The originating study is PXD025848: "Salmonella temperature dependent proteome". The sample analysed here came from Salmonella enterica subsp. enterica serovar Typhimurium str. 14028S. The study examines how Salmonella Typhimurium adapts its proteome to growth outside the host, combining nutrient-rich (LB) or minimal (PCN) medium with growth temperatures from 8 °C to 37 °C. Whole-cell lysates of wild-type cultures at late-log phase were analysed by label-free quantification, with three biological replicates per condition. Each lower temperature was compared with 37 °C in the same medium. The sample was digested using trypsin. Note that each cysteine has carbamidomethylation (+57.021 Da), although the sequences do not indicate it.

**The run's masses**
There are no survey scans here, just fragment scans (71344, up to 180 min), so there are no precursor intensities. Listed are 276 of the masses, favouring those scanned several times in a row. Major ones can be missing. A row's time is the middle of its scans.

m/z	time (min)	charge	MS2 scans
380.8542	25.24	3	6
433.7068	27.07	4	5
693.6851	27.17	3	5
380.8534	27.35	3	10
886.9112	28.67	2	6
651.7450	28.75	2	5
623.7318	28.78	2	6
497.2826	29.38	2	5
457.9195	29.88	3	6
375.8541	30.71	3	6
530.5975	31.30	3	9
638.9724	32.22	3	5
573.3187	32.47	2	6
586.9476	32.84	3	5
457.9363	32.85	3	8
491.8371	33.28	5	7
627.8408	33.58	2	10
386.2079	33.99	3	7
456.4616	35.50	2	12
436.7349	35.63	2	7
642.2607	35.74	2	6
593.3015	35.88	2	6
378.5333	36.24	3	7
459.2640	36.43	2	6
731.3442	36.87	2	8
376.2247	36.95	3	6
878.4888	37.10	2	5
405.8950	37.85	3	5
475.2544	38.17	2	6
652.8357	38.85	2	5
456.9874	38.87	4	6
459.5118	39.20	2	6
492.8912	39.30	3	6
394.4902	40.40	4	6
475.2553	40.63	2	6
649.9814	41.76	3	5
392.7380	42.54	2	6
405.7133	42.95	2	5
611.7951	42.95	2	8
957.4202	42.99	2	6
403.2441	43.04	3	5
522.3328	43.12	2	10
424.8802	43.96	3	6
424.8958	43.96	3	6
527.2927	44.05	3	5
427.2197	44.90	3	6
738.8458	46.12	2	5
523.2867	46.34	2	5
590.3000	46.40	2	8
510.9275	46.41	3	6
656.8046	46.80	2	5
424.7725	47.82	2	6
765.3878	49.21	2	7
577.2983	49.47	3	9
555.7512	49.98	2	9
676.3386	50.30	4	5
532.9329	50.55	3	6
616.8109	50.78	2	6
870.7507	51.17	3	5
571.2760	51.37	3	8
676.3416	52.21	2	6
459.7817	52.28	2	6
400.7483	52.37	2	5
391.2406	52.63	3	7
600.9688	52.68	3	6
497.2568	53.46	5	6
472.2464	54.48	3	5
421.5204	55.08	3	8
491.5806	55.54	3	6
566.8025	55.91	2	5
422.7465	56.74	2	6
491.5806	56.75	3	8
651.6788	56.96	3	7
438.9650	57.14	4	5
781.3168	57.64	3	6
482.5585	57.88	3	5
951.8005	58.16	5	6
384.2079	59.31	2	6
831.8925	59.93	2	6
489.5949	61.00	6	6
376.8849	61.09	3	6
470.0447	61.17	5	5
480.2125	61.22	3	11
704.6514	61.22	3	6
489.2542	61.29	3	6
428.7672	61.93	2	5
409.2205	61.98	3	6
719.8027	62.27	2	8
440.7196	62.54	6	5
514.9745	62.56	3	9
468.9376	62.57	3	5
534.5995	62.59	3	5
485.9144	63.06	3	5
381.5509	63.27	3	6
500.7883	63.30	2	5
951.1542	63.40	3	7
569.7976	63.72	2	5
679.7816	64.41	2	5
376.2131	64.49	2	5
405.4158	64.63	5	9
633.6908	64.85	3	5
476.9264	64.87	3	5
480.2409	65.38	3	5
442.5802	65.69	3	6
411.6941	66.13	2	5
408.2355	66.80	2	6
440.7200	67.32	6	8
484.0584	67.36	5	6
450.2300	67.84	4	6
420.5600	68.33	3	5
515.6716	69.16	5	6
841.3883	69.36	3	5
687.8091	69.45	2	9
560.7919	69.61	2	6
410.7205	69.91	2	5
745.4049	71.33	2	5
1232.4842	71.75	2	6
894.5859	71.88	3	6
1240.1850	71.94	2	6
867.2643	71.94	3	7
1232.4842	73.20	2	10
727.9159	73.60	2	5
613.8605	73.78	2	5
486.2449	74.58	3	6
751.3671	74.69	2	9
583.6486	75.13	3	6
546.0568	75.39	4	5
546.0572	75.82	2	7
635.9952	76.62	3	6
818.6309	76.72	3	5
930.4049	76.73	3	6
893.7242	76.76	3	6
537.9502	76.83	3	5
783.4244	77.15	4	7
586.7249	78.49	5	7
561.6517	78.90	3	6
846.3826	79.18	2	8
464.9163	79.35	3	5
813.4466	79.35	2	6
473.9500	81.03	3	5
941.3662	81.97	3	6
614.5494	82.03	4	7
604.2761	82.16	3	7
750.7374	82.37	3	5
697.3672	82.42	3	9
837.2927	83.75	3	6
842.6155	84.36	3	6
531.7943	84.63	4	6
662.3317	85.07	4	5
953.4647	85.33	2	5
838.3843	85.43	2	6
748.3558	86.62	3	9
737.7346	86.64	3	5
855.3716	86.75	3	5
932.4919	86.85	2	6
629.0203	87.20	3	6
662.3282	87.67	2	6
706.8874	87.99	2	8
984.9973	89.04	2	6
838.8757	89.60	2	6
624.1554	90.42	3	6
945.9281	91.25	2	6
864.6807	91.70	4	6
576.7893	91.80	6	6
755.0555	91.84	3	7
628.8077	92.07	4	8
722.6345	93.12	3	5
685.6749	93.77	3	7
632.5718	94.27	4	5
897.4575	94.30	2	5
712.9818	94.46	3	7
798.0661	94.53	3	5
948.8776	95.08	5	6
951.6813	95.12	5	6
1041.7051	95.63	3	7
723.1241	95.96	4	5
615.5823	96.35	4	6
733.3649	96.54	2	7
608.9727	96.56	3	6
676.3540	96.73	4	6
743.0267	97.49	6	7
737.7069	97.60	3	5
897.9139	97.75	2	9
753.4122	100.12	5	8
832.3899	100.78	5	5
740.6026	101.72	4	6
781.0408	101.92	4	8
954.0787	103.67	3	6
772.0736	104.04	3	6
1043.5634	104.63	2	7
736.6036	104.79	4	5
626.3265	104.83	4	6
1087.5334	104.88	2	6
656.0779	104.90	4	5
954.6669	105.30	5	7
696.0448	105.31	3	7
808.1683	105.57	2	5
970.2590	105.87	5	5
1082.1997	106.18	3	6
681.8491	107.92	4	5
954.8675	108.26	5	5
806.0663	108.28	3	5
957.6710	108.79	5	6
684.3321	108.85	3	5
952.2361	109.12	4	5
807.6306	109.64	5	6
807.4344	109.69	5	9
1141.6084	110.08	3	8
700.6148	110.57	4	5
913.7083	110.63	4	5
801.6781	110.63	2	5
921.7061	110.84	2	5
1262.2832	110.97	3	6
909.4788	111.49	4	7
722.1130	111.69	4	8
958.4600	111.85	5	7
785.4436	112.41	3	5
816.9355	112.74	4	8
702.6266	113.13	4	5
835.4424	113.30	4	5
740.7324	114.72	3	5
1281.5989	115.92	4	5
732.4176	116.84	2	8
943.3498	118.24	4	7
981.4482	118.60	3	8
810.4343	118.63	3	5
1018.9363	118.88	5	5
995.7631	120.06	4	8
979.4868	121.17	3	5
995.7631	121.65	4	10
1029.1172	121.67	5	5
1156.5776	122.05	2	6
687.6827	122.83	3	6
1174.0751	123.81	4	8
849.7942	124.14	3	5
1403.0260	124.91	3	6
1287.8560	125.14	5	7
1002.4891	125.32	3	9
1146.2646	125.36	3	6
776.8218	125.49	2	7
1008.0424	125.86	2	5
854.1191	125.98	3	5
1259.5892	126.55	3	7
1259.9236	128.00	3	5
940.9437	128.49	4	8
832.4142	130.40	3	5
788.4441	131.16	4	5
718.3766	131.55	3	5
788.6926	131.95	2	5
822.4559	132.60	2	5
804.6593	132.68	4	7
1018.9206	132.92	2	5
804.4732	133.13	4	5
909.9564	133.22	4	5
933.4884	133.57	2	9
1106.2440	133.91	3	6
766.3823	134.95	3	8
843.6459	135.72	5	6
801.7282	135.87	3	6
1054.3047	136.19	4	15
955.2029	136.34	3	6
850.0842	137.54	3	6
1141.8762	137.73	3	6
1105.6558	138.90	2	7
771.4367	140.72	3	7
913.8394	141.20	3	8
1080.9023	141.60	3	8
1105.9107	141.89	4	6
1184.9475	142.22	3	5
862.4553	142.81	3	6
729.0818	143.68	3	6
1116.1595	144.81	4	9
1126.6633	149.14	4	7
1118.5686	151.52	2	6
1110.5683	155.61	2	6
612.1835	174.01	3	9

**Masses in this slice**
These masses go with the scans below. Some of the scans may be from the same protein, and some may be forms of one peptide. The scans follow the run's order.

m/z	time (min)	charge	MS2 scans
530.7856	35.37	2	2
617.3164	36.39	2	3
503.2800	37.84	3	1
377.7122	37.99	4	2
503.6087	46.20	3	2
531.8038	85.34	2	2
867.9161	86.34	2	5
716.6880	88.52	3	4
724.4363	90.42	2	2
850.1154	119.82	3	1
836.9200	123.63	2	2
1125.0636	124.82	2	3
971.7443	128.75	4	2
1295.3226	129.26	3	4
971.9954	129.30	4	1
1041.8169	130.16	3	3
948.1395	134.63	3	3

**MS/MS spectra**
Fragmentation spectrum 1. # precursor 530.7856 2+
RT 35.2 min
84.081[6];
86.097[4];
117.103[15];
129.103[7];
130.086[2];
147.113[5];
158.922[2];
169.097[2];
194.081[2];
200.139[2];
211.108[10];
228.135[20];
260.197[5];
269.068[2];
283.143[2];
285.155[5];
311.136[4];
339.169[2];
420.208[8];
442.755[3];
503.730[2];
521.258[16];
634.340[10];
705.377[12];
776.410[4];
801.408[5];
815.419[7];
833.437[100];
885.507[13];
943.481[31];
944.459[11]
Peak assignments:
* 84.081 = immonium K-NH3
* 86.097 = immonium L/I
* 129.103 = y1-H2O
* 130.086 = y1-NH3
* 147.113 = y1
* 200.139 = a2
* 211.108 = b2-NH3
* 228.135 = b2
* 285.155 = b3
* 339.169 = b4-NH3
* 420.208 = y4
* 521.258 = y5
* 634.340 = y6
* 705.377 = y7
* 776.410 = y8
* 815.419 = y9-H2O
* 833.437 = y9
* 943.481 = y10-H2O
* 944.459 = y10-NH3
ID: VQGAALTGSEK, 99%
Source protein: NAD-dependent aldehyde dehydrogenase (STM14_5430, A0A0F6BB58)

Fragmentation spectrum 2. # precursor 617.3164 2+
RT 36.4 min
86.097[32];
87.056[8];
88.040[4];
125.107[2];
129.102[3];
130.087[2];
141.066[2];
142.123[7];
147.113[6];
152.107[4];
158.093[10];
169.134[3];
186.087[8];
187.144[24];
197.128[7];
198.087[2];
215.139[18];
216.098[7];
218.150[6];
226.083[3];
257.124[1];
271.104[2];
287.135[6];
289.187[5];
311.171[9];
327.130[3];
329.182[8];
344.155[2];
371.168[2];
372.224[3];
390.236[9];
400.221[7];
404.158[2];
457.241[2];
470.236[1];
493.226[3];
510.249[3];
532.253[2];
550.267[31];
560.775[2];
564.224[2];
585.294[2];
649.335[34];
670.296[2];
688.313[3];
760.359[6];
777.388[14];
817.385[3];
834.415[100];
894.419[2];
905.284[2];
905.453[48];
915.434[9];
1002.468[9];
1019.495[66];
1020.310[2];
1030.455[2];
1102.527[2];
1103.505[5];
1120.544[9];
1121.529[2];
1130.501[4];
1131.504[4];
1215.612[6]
Peak assignments:
* 86.097 = immonium L/I
* 87.056 = immonium N
* 129.102 = y1-H2O
* 130.087 = y1-NH3
* 147.113 = y1
* 158.093 = internal NA-CO
* 186.087 = internal NA
* 187.144 = a2
* 197.128 = b2-H2O
* 198.087 = internal TN-H2O
* 215.139 = b2
* 216.098 = internal TN
* 218.150 = y2
* 257.124 = internal AGQ
* 287.135 = internal TNA
* 289.187 = y3
* 311.171 = b3-H2O
* 329.182 = b3
* 344.155 = internal TNAG
* 371.168 = internal NAGQ
* 372.224 = y4-H2O
* 390.236 = y4
* 400.221 = b4
* 404.158 = internal CTAA
* 457.241 = b5
* 510.249 = y10++
* 532.253 = y5-H2O
* 550.267 = y5
* 560.775 = y11++
* 585.294 = b6
* 649.335 = y6
* 777.388 = y7
* 817.385 = y8-NH3
* 834.415 = y8
* 905.453 = y9
* 1002.468 = y10-NH3
* 1019.495 = y10
* 1102.527 = y11-H2O
* 1120.544 = y11
ID: LTNAGQVCTAAK, 99%
Source protein: NAD-dependent aldehyde dehydrogenase (STM14_5430, A0A0F6BB58)

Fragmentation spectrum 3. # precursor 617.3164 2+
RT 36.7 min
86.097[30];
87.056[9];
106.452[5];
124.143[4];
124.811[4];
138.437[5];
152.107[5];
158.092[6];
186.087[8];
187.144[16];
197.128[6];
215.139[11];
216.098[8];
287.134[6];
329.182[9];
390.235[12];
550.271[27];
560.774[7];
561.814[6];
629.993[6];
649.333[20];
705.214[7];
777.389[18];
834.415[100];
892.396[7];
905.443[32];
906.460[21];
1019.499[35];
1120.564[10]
Same precursor as scan 2 and at about the same time. Recurring here: that scan's y4, y5, y6, y7, y8, y9, y10 and y11++.
Peak assignments:
* 86.097 = immonium L/I
* 87.056 = immonium N
* 158.092 = internal NA-CO
* 186.087 = internal NA
* 187.144 = a2
* 197.128 = b2-H2O
* 215.139 = b2
* 216.098 = internal TN
* 287.134 = internal TNA
* 329.182 = b3
* 390.235 = y4
* 550.271 = y5
* 560.774 = y11++
* 649.333 = y6
* 777.389 = y7
* 834.415 = y8
* 905.443 = y9
* 1019.499 = y10
ID: LTNAGQVCTAAK, 99%
Source protein: NAD-dependent aldehyde dehydrogenase (STM14_5430, A0A0F6BB58)

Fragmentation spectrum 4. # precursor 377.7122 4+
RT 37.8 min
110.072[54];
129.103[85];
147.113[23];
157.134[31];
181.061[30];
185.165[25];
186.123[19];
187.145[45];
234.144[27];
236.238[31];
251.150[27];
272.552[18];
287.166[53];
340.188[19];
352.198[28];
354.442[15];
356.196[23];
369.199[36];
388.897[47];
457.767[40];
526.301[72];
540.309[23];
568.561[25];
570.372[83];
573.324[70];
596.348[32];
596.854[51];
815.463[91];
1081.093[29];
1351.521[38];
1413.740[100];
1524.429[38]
Peak assignments:
* 110.072 = immonium H
* 129.103 = y1-H2O
* 147.113 = y1
* 234.144 = y2
* 287.166 = y5++
* 340.188 = internal PLE
* 352.198 = internal TLH
* 388.897 = y11+++
* 457.767 = y9++
* 526.301 = y10++
* 573.324 = y5
* 815.463 = y8
ID: NGATLHVGGKPLESK, 99%
Source protein: NAD-dependent aldehyde dehydrogenase (STM14_5430, A0A0F6BB58)

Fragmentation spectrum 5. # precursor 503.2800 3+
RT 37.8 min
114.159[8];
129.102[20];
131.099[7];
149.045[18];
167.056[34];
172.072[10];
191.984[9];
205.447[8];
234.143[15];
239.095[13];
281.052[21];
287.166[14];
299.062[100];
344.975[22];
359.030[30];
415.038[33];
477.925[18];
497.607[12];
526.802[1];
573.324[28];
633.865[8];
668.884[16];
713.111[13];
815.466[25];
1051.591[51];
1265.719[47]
Same neutral mass as scan 4, in a different charge state and at about the same time. Shared peaks include scan 4's y2, y5, y5++ and y8.
Peak assignments:
* 129.102 = y1-H2O
* 172.072 = b2
* 234.143 = y2
* 287.166 = y5++
* 497.607 = precursor-NH3+++
* 573.324 = y5
* 668.884 = y13++
* 815.466 = y8
* 1051.591 = y10
* 1265.719 = y12
ID: NGATLHVGGKPLESK, 90%
Source protein: NAD-dependent aldehyde dehydrogenase (STM14_5430, A0A0F6BB58)

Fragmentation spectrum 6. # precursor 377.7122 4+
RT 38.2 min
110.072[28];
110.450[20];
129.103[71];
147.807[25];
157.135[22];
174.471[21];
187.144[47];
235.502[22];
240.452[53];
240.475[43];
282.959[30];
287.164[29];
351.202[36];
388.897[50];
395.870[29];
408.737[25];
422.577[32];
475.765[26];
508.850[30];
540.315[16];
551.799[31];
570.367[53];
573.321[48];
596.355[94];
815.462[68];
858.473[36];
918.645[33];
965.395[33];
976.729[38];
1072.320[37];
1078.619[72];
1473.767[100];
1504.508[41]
The same precursor as scan 4 and at about the same time. Recurring here: that scan's y5, y5++, y8 and y11+++.
Peak assignments:
* 110.072 = immonium H
* 129.103 = y1-H2O
* 287.164 = y5++
* 351.202 = y10+++
* 388.897 = y11+++
* 422.577 = y12+++
* 573.321 = y5
* 815.462 = y8
ID: NGATLHVGGKPLESK, 90%
Source protein: NAD-dependent aldehyde dehydrogenase (STM14_5430, A0A0F6BB58)

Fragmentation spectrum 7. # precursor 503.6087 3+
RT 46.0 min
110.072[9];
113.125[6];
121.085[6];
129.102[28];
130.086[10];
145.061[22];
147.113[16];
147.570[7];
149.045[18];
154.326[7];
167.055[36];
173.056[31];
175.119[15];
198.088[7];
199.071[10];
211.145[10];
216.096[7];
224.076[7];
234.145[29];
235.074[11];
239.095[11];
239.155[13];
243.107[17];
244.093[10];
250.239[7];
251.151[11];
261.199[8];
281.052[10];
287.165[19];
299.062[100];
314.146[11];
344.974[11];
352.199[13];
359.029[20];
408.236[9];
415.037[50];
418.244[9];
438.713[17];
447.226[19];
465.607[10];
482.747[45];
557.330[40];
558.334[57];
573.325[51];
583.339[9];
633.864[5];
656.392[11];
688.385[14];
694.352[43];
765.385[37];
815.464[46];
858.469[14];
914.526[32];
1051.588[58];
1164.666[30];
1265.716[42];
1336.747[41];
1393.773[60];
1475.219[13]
Relative to scan 4, the neutral mass is about 0.98 Da heavier. Recurring here: scan 4's y1, y2, y5, y5++ and y8.
Peak assignments:
* 110.072 = immonium H
* 129.102 = y1-H2O
* 130.086 = y1-NH3
* 145.061 = a2
* 147.113 = y1
* 173.056 = b2
* 211.145 = internal PL
* 216.096 = a3
* 234.145 = y2
* 244.093 = b3
* 251.151 = internal LH
* 287.165 = y5++
* 352.199 = internal TLH
* 408.236 = y8++
* 573.325 = y5
* 688.385 = y14-H2O++
* 694.352 = b7
* 815.464 = y8
* 914.526 = y9
* 1051.588 = y10
* 1164.666 = y11
* 1265.716 = y12
* 1336.747 = y13
* 1393.773 = y14
ID: N[Deamidated]GATLHVGGKPLESK, 95%
Source protein: NAD-dependent aldehyde dehydrogenase (STM14_5430, A0A0F6BB58)

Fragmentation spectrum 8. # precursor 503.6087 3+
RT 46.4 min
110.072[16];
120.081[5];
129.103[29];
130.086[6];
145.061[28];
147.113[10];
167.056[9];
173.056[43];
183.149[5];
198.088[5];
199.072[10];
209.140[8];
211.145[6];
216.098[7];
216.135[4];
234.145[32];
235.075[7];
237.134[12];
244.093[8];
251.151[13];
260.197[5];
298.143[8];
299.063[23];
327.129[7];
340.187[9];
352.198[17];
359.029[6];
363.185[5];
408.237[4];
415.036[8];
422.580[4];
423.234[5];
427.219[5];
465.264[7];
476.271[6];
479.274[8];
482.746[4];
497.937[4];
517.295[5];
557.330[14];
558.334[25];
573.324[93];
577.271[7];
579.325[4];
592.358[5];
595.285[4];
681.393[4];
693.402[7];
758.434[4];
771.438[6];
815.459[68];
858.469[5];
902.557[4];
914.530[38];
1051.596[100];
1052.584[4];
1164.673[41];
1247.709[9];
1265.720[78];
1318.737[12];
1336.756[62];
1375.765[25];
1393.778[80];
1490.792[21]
Same precursor as scan 7 and at about the same time. Recurring here: scan 7's y8, y8++, y9, y10, y11, y12, y13 and y14.
Peak assignments:
* 110.072 = immonium H
* 129.103 = y1-H2O
* 130.086 = y1-NH3
* 145.061 = a2
* 147.113 = y1
* 173.056 = b2
* 183.149 = internal PL-CO
* 209.140 = internal HV-CO
* 211.145 = internal PL
* 216.098 = a3
* 216.135 = y2-H2O
* 234.145 = y2
* 237.134 = internal HV
* 244.093 = b3
* 251.151 = internal LH
* 298.143 = b6++
* 327.129 = b4-H2O
* 340.187 = internal PLE
* 352.198 = internal TLH
* 363.185 = y3
* 408.237 = y8++
* 422.580 = y12+++
* 423.234 = internal ATLH
* 427.219 = internal PLES
* 465.264 = y14+++
* 476.271 = y4
* 497.937 = precursor-NH3+++
* 517.295 = y10-H2O++
* 573.324 = y5
* 577.271 = b6-H2O
* 595.285 = b6
* 758.434 = y7
* 815.459 = y8
* 914.530 = y9
* 1051.596 = y10
* 1164.673 = y11
* 1247.709 = y12-H2O
* 1265.720 = y12
* 1318.737 = y13-H2O
* 1336.756 = y13
* 1375.765 = y14-H2O
* 1393.778 = y14
ID: N[Deamidated]GATLHVGGKPLESK, 98%
Source protein: NAD-dependent aldehyde dehydrogenase (STM14_5430, A0A0F6BB58)

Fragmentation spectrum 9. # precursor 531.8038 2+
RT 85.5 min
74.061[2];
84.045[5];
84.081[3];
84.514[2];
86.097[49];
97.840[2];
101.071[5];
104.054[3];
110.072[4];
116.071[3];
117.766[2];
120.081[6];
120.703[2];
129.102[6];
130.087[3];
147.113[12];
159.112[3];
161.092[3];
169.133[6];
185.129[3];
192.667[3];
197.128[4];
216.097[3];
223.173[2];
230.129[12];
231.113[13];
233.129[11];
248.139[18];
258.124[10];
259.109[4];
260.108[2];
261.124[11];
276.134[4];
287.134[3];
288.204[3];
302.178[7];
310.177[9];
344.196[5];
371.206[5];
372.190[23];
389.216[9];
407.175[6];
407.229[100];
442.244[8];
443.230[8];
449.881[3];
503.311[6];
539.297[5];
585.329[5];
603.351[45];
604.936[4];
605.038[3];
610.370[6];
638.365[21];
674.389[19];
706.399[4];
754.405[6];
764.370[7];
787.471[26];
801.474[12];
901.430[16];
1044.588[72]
Peak assignments:
* 84.045 = immonium Q-NH3
* 84.081 = immonium K-NH3
* 86.097 = immonium L/I
* 101.071 = a1
* 120.081 = immonium F
* 129.102 = y1-H2O
* 130.087 = y1-NH3
* 147.113 = y1
* 169.133 = internal PV-CO
* 185.129 = internal LA
* 197.128 = internal PV
* 233.129 = internal PY-CO
* 248.139 = a2
* 258.124 = b2-H2O
* 259.109 = b2-NH3
* 261.124 = internal PY
* 276.134 = b2
* 302.178 = y5++
* 310.177 = y2
* 371.206 = b3-H2O
* 372.190 = b3-NH3
* 389.216 = b3
* 407.229 = y3
* 442.244 = b4-H2O
* 443.230 = b4-NH3
* 539.297 = b5-H2O
* 603.351 = y5
* 638.365 = b6-H2O
* 674.389 = y6
* 787.471 = y7
ID: QFLAPVPYK, 99%
Source protein: NAD-dependent aldehyde dehydrogenase (STM14_5430, A0A0F6BB58)

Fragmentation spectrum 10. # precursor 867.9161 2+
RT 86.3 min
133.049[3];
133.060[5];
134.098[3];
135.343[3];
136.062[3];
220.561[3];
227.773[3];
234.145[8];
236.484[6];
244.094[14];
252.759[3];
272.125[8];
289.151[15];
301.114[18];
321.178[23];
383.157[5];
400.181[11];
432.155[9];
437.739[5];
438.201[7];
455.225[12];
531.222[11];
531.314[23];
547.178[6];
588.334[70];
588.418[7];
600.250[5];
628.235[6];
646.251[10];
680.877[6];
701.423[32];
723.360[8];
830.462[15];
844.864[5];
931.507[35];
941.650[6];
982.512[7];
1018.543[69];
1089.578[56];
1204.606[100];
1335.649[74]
Peak assignments:
* 234.145 = y2
* 244.094 = internal DQ
* 272.125 = b3
* 301.114 = internal GDQ
* 321.178 = y3
* 383.157 = b4-NH3
* 400.181 = b4
* 432.155 = internal GDQM
* 531.222 = b5
* 531.314 = y5
* 588.334 = y6
* 628.235 = b6-H2O
* 646.251 = b6
* 701.423 = y7
* 830.462 = y8
* 931.507 = y9
* 1018.543 = y10
* 1089.578 = y11
* 1204.606 = y12
* 1335.649 = y13
ID: VGDQMDASTELGPLSSK, 99%
Source protein: NAD-dependent aldehyde dehydrogenase (STM14_5430, A0A0F6BB58)

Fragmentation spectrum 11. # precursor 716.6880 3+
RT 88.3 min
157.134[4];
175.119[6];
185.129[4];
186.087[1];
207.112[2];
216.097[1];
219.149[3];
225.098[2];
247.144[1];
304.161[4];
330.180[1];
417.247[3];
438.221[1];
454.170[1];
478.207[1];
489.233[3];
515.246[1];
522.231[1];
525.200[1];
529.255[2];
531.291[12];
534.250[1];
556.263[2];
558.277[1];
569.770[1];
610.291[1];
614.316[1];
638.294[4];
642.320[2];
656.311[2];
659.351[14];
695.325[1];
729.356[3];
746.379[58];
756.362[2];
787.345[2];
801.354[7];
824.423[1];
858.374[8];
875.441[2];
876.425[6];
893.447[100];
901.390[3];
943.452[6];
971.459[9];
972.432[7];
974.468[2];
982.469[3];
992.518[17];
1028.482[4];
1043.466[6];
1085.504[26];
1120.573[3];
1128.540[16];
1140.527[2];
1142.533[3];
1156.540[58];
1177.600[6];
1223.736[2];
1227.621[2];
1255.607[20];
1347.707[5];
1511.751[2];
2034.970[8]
Peak assignments:
* 157.134 = a2
* 175.119 = y1
* 185.129 = b2
* 186.087 = internal AN
* 216.097 = internal SQ
* 219.149 = internal VF-CO
* 225.098 = internal SH
* 247.144 = internal VF
* 304.161 = y2
* 330.180 = y5++
* 417.247 = y3
* 438.221 = y7-H2O++
* 454.170 = internal NDSH
* 531.291 = y4
* 534.250 = b11-H2O++
* 569.770 = b12-H2O++
* 638.294 = b6
* 642.320 = y5-NH3
* 659.351 = y5
* 729.356 = y6-NH3
* 746.379 = y6
* 801.354 = b7
* 824.423 = y15++
* 858.374 = b8
* 875.441 = y7-H2O
* 876.425 = y7-NH3
* 893.447 = y7
* 971.459 = b9
* 982.469 = y18++
* 992.518 = y8
* 1028.482 = b10
* 1085.504 = b11
* 1120.573 = y10
* 1128.540 = a12
* 1156.540 = b12
* 1177.600 = y11
* 1227.621 = a13
* 1255.607 = b13
* 1347.707 = y13
* 2034.970 = y19
ID: LANDSHYGLGGAVFSQNIER, 99%
Source protein: NAD-dependent aldehyde dehydrogenase (STM14_5430, A0A0F6BB58)

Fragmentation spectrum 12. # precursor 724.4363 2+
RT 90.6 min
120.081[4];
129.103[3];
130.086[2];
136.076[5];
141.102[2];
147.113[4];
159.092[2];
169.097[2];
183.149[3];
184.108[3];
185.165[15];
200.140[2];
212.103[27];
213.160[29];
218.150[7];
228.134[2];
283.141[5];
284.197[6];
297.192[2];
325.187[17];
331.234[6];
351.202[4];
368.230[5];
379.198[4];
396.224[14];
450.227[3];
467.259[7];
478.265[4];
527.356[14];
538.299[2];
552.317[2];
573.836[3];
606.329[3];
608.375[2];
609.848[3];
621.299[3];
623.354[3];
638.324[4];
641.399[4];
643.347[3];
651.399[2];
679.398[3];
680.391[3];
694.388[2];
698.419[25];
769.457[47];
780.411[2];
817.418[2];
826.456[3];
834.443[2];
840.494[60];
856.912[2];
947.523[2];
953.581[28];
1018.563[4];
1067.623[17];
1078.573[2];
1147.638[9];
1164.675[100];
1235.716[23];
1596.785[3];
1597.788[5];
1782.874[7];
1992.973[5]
Peak assignments:
* 129.103 = y1-H2O
* 130.086 = y1-NH3
* 141.102 = internal AP-CO
* 147.113 = y1
* 169.097 = internal AP
* 184.108 = internal PN-CO
* 185.165 = a2
* 200.140 = y2-H2O
* 212.103 = internal PN
* 213.160 = b2
* 218.150 = y2
* 228.134 = internal NL
* 283.141 = internal APN
* 284.197 = b3
* 325.187 = internal PNL
* 331.234 = y3
* 396.224 = internal LAPN
* 467.259 = internal PNLAA
* 478.265 = b5-NH3
* 527.356 = y5
* 608.375 = b6
* 609.848 = y13-NH3++
* 641.399 = y6
* 698.419 = y7
* 769.457 = y8
* 840.494 = y9
* 953.581 = y10
* 1018.563 = b11
* 1067.623 = y11
* 1147.638 = y12-NH3
* 1164.675 = y12
* 1235.716 = y13
ID: VLAPNLAAGNPVLAK, 99%
Source protein: NAD-dependent aldehyde dehydrogenase (STM14_5430, A0A0F6BB58)

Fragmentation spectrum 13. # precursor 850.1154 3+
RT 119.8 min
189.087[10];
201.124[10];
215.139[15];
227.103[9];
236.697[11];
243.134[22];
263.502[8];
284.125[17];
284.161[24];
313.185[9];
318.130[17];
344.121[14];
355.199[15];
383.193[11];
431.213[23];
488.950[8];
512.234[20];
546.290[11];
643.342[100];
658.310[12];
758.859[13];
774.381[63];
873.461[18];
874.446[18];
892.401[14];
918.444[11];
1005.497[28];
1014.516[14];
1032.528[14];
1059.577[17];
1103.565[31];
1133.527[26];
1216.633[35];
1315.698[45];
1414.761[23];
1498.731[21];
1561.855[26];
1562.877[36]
Peak assignments:
* 189.087 = b2
* 284.161 = b3-H2O
* 344.121 = internal GGND
* 431.213 = b4
* 1103.565 = y10
* 1133.527 = b11
* 1216.633 = y11
* 1315.698 = y12
* 1414.761 = y13
* 1561.855 = y14
ID: STLELGGNDVFVVLDDADLEKAVK isolated at M+1, 90%
Source protein: NAD-dependent aldehyde dehydrogenase (STM14_5430, A0A0F6BB58)

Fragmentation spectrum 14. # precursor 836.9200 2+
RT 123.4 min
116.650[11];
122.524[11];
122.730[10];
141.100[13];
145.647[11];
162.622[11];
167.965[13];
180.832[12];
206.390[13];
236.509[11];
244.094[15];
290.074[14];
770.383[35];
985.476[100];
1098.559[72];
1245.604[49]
Peak assignments:
* 244.094 = internal DQ
* 770.383 = y6
* 985.476 = y8
* 1098.559 = y9
* 1245.604 = y10
ID: IADQFLSQFTEAFR, 90%
Source protein: NAD-dependent aldehyde dehydrogenase (STM14_5430, A0A0F6BB58)

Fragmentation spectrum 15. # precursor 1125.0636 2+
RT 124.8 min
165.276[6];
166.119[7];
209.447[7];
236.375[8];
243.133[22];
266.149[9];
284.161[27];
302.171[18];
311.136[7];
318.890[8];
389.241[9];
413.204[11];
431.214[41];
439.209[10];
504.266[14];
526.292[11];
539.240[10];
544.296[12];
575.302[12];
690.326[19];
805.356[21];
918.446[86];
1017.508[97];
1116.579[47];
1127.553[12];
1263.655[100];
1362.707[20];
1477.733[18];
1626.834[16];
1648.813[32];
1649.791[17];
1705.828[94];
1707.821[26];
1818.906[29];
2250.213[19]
Peak assignments:
* 243.133 = internal LE
* 284.161 = b3-H2O
* 302.171 = b3
* 389.241 = y3
* 413.204 = b4-H2O
* 431.214 = b4
* 504.266 = y4
* 526.292 = b5-H2O
* 544.296 = b5
* 575.302 = y5
* 690.326 = y6
* 805.356 = y7
* 918.446 = y8
* 1017.508 = y9
* 1116.579 = y10
* 1263.655 = y11
* 1362.707 = y12
* 1477.733 = y13
* 1648.813 = y15
* 1705.828 = y16
* 1818.906 = y17
ID: STLELGGNDVFVVLDDADLEK, 99%
Source protein: NAD-dependent aldehyde dehydrogenase (STM14_5430, A0A0F6BB58)

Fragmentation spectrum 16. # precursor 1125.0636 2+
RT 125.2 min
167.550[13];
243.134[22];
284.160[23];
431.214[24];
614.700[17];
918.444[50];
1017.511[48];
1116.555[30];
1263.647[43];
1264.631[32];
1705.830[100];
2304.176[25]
The same precursor as scan 15 and at about the same time. The peaks in common include scan 15's b4, y8, y9, y11 and y16.
Peak assignments:
* 243.134 = internal LE
* 284.160 = b3-H2O
* 431.214 = b4
* 918.444 = y8
* 1017.511 = y9
* 1116.555 = precursor-NH3++
* 1263.647 = y11
* 1705.830 = y16
ID: STLELGGNDVFVVLDDADLEK, 90%
Source protein: NAD-dependent aldehyde dehydrogenase (STM14_5430, A0A0F6BB58)

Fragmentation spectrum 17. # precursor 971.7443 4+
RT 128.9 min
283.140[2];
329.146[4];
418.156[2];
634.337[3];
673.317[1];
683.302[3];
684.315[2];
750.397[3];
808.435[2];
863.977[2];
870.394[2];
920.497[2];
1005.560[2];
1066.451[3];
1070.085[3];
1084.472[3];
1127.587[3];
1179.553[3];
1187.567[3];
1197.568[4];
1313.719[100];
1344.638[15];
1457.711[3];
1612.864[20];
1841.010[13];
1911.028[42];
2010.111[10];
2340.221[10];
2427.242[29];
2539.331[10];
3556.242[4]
Peak assignments:
* 329.146 = b4
* 418.156 = internal SSDQ
* 634.337 = y6
* 683.302 = b8
* 750.397 = y15++
* 920.497 = y18++
* 1005.560 = y20++
* 1066.451 = b11-H2O
* 1084.472 = b11
* 1179.553 = b12-H2O
* 1197.568 = b12
* 1313.719 = y13
* 1344.638 = b13
* 1457.711 = b14
* 1612.864 = y16
* 1911.028 = y19
* 2010.111 = y20
* 2340.221 = y23
* 2427.242 = y24
ID: EAGAPEGAWTNLFISSDQVANIIADPRVQGAALTGSEK, 90%
Source protein: NAD-dependent aldehyde dehydrogenase (STM14_5430, A0A0F6BB58)

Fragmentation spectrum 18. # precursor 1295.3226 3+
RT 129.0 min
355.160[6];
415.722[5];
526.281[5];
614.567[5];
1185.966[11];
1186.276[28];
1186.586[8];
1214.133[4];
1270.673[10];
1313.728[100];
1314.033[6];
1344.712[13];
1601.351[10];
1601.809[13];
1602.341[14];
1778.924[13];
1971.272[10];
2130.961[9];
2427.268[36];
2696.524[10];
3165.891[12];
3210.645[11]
Peak assignments:
* 1214.133 = y24++
* 1270.673 = y25++
* 1313.728 = y13
* 1601.351 = y30++
* 2427.268 = y24
ID: EAGAPEGAWTNLFISSDQVANIIADPRVQGAALTGSEK, 60%
Source protein: NAD-dependent aldehyde dehydrogenase (STM14_5430, A0A0F6BB58), if the peptide is right

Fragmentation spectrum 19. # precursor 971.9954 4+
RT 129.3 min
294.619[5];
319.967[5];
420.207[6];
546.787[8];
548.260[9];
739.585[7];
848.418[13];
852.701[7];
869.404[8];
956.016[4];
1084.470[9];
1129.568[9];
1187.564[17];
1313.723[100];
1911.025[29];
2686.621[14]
Peak assignments:
* 420.207 = y4
* 956.016 = y19++
* 1084.470 = b11
* 1313.723 = y13
* 1911.025 = y19
ID: EAGAPEGAWTNLFISSDQVANIIADPRVQGAALTGSEK isolated at M+1, 60%
Source protein: NAD-dependent aldehyde dehydrogenase (STM14_5430, A0A0F6BB58), if the peptide is right

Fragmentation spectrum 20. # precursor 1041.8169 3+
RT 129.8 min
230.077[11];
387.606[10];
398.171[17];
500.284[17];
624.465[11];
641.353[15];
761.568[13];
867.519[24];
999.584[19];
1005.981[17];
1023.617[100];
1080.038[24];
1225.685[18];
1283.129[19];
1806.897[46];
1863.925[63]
Peak assignments:
* 230.077 = b2
* 398.171 = b4
* 1005.981 = y18++
* 1806.897 = y16
* 1863.925 = y17
ID: DNPAYFEEFFGPVAQMYVVKDDDEAVK, 60%
Source protein: NAD-dependent aldehyde dehydrogenase (STM14_5430, A0A0F6BB58), if the peptide is right

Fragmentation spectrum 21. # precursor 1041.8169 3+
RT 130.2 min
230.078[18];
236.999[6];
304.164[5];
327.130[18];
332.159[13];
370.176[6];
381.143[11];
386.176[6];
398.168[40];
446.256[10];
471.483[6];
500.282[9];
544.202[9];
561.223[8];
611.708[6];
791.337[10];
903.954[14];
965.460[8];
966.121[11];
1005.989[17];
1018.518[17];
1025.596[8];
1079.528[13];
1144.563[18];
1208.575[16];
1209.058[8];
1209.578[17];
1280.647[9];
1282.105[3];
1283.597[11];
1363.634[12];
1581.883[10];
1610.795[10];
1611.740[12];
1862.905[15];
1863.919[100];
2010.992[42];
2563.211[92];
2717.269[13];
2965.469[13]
Peak assignments:
* 230.078 = b2
* 327.130 = b3
* 332.159 = internal PAY
* 381.143 = b4-NH3
* 398.168 = b4
* 446.256 = y4
* 544.202 = b5-NH3
* 561.223 = b5
* 791.337 = y7
* 903.954 = y16++
* 965.460 = y25+++
* 1005.989 = y18++
* 1018.518 = y9
* 1079.528 = y19++
* 1208.575 = y21++
* 1280.647 = y11
* 1282.105 = y22++
* 1363.634 = y23++
* 1610.795 = y14
* 1863.919 = y17
* 2010.992 = y18
* 2563.211 = y22
ID: DNPAYFEEFFGPVAQMYVVKDDDEAVK, 99%
Source protein: NAD-dependent aldehyde dehydrogenase (STM14_5430, A0A0F6BB58)

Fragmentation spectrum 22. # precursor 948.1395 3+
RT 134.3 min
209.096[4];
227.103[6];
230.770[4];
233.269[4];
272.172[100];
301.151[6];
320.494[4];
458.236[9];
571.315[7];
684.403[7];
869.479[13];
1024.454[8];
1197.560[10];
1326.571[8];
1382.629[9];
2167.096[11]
Compared with scan 17, the neutral mass is about 1041.55 Da lighter. The peaks in common include that scan's b12. Shifted by that mass: that scan's y13 to 272.172 (y2 here), y16 to 571.315 (y5 here), y19 to 869.479 (y8 here).
Peak assignments:
* 227.103 = internal PE
* 272.172 = y2
* 458.236 = y4
* 571.315 = y5
* 684.403 = y6
* 869.479 = y8
* 1197.560 = b12
ID: EAGAPEGAWTNLFISSDQVANIIADPR, 60%
Source protein: NAD-dependent aldehyde dehydrogenase (STM14_5430, A0A0F6BB58), if the peptide is right

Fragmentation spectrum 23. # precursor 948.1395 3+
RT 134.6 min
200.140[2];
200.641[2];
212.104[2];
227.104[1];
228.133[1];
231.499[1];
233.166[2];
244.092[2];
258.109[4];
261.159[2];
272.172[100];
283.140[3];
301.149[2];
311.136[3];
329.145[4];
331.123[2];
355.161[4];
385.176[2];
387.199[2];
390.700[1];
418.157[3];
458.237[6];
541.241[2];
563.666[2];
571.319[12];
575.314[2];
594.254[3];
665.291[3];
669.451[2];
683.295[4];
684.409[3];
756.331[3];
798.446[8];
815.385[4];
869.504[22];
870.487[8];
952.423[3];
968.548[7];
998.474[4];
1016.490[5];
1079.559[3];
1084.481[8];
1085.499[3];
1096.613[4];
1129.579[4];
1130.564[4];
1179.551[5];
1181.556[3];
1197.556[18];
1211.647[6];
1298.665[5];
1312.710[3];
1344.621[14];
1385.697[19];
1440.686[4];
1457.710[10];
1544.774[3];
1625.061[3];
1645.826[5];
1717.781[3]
Relative to scan 17, the neutral mass is about 1041.55 Da lighter. Recurring here: scan 17's b4, b8, b11, b12, b13 and b14. Moved by the same mass: scan 17's y13 to 272.172 (y2 here), y16 to 571.319 (y5 here), y20 to 968.548 (y9 here), y23 to 1298.665 (y12 here), y24 to 1385.697 (y13 here).
Peak assignments:
* 200.140 = internal NL-CO
* 227.104 = internal PE
* 228.133 = internal NL
* 233.166 = internal LF-CO
* 244.092 = internal DQ
* 258.109 = b3
* 261.159 = internal LF
* 272.172 = y2
* 301.149 = a4
* 311.136 = b4-H2O
* 329.145 = b4
* 331.123 = internal SDQ
* 355.161 = internal GAPE
* 387.199 = y3
* 418.157 = internal SSDQ
* 458.237 = y4
* 541.241 = internal PEGAW
* 571.319 = y5
* 594.254 = b7-H2O
* 665.291 = b8-H2O
* 683.295 = b8
* 684.409 = y6
* 798.446 = y7
* 952.423 = b10-H2O
* 968.548 = y9
* 1084.481 = b11
* 1096.613 = y10
* 1179.551 = b12-H2O
* 1197.556 = b12
* 1211.647 = y11
* 1298.665 = y12
* 1344.621 = b13
* 1385.697 = y13
* 1440.686 = b14-NH3
* 1457.710 = b14
ID: EAGAPEGAWTNLFISSDQVANIIADPR, 99%
Source protein: NAD-dependent aldehyde dehydrogenase (STM14_5430, A0A0F6BB58)

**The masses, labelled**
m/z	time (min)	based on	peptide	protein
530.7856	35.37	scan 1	VQGAALTGSEK	NAD-dependent aldehyde dehydrogenase (A0A0F6BB58)
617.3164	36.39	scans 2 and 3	LTNAGQVCTAAK	NAD-dependent aldehyde dehydrogenase (A0A0F6BB58)
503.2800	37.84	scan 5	NGATLHVGGKPLESK	NAD-dependent aldehyde dehydrogenase (A0A0F6BB58)
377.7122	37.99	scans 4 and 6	NGATLHVGGKPLESK	NAD-dependent aldehyde dehydrogenase (A0A0F6BB58)
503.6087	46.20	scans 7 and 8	N[Deamidated]GATLHVGGKPLESK	NAD-dependent aldehyde dehydrogenase (A0A0F6BB58)
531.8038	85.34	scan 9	QFLAPVPYK	NAD-dependent aldehyde dehydrogenase (A0A0F6BB58)
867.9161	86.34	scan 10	VGDQMDASTELGPLSSK	NAD-dependent aldehyde dehydrogenase (A0A0F6BB58)
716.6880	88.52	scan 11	LANDSHYGLGGAVFSQNIER	NAD-dependent aldehyde dehydrogenase (A0A0F6BB58)
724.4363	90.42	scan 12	VLAPNLAAGNPVLAK	NAD-dependent aldehyde dehydrogenase (A0A0F6BB58)
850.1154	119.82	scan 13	STLELGGNDVFVVLDDADLEKAVK isolated at M+1	NAD-dependent aldehyde dehydrogenase (A0A0F6BB58)
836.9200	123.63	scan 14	IADQFLSQFTEAFR	NAD-dependent aldehyde dehydrogenase (A0A0F6BB58)
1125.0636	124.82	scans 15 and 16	STLELGGNDVFVVLDDADLEK	NAD-dependent aldehyde dehydrogenase (A0A0F6BB58)
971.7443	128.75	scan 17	EAGAPEGAWTNLFISSDQVANIIADPRVQGAALTGSEK	NAD-dependent aldehyde dehydrogenase (A0A0F6BB58)
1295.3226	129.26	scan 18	EAGAPEGAWTNLFISSDQVANIIADPRVQGAALTGSEK (uncertain)	NAD-dependent aldehyde dehydrogenase (A0A0F6BB58), if the peptide is right
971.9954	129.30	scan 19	EAGAPEGAWTNLFISSDQVANIIADPRVQGAALTGSEK isolated at M+1 (uncertain)	NAD-dependent aldehyde dehydrogenase (A0A0F6BB58), if the peptide is right
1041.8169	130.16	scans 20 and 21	DNPAYFEEFFGPVAQMYVVKDDDEAVK	NAD-dependent aldehyde dehydrogenase (A0A0F6BB58)
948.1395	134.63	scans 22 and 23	EAGAPEGAWTNLFISSDQVANIIADPR	NAD-dependent aldehyde dehydrogenase (A0A0F6BB58)

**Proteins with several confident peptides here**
- Scans 1, 2, 3, 4, 5, 6, 7, 8, 9, 10, 11, 12, 13, 14, 15, 16, 17, 21 and 23: 13 peptides of NAD-dependent aldehyde dehydrogenase (STM14_5430, A0A0F6BB58). These scans cover residues 101-109, 141-155, 173-210, 226-249, 256-267, 275-288, 292-308, 324-338 and 353-399 of its 456 residues. Scans 18, 19, 20 and 22 may belong here too.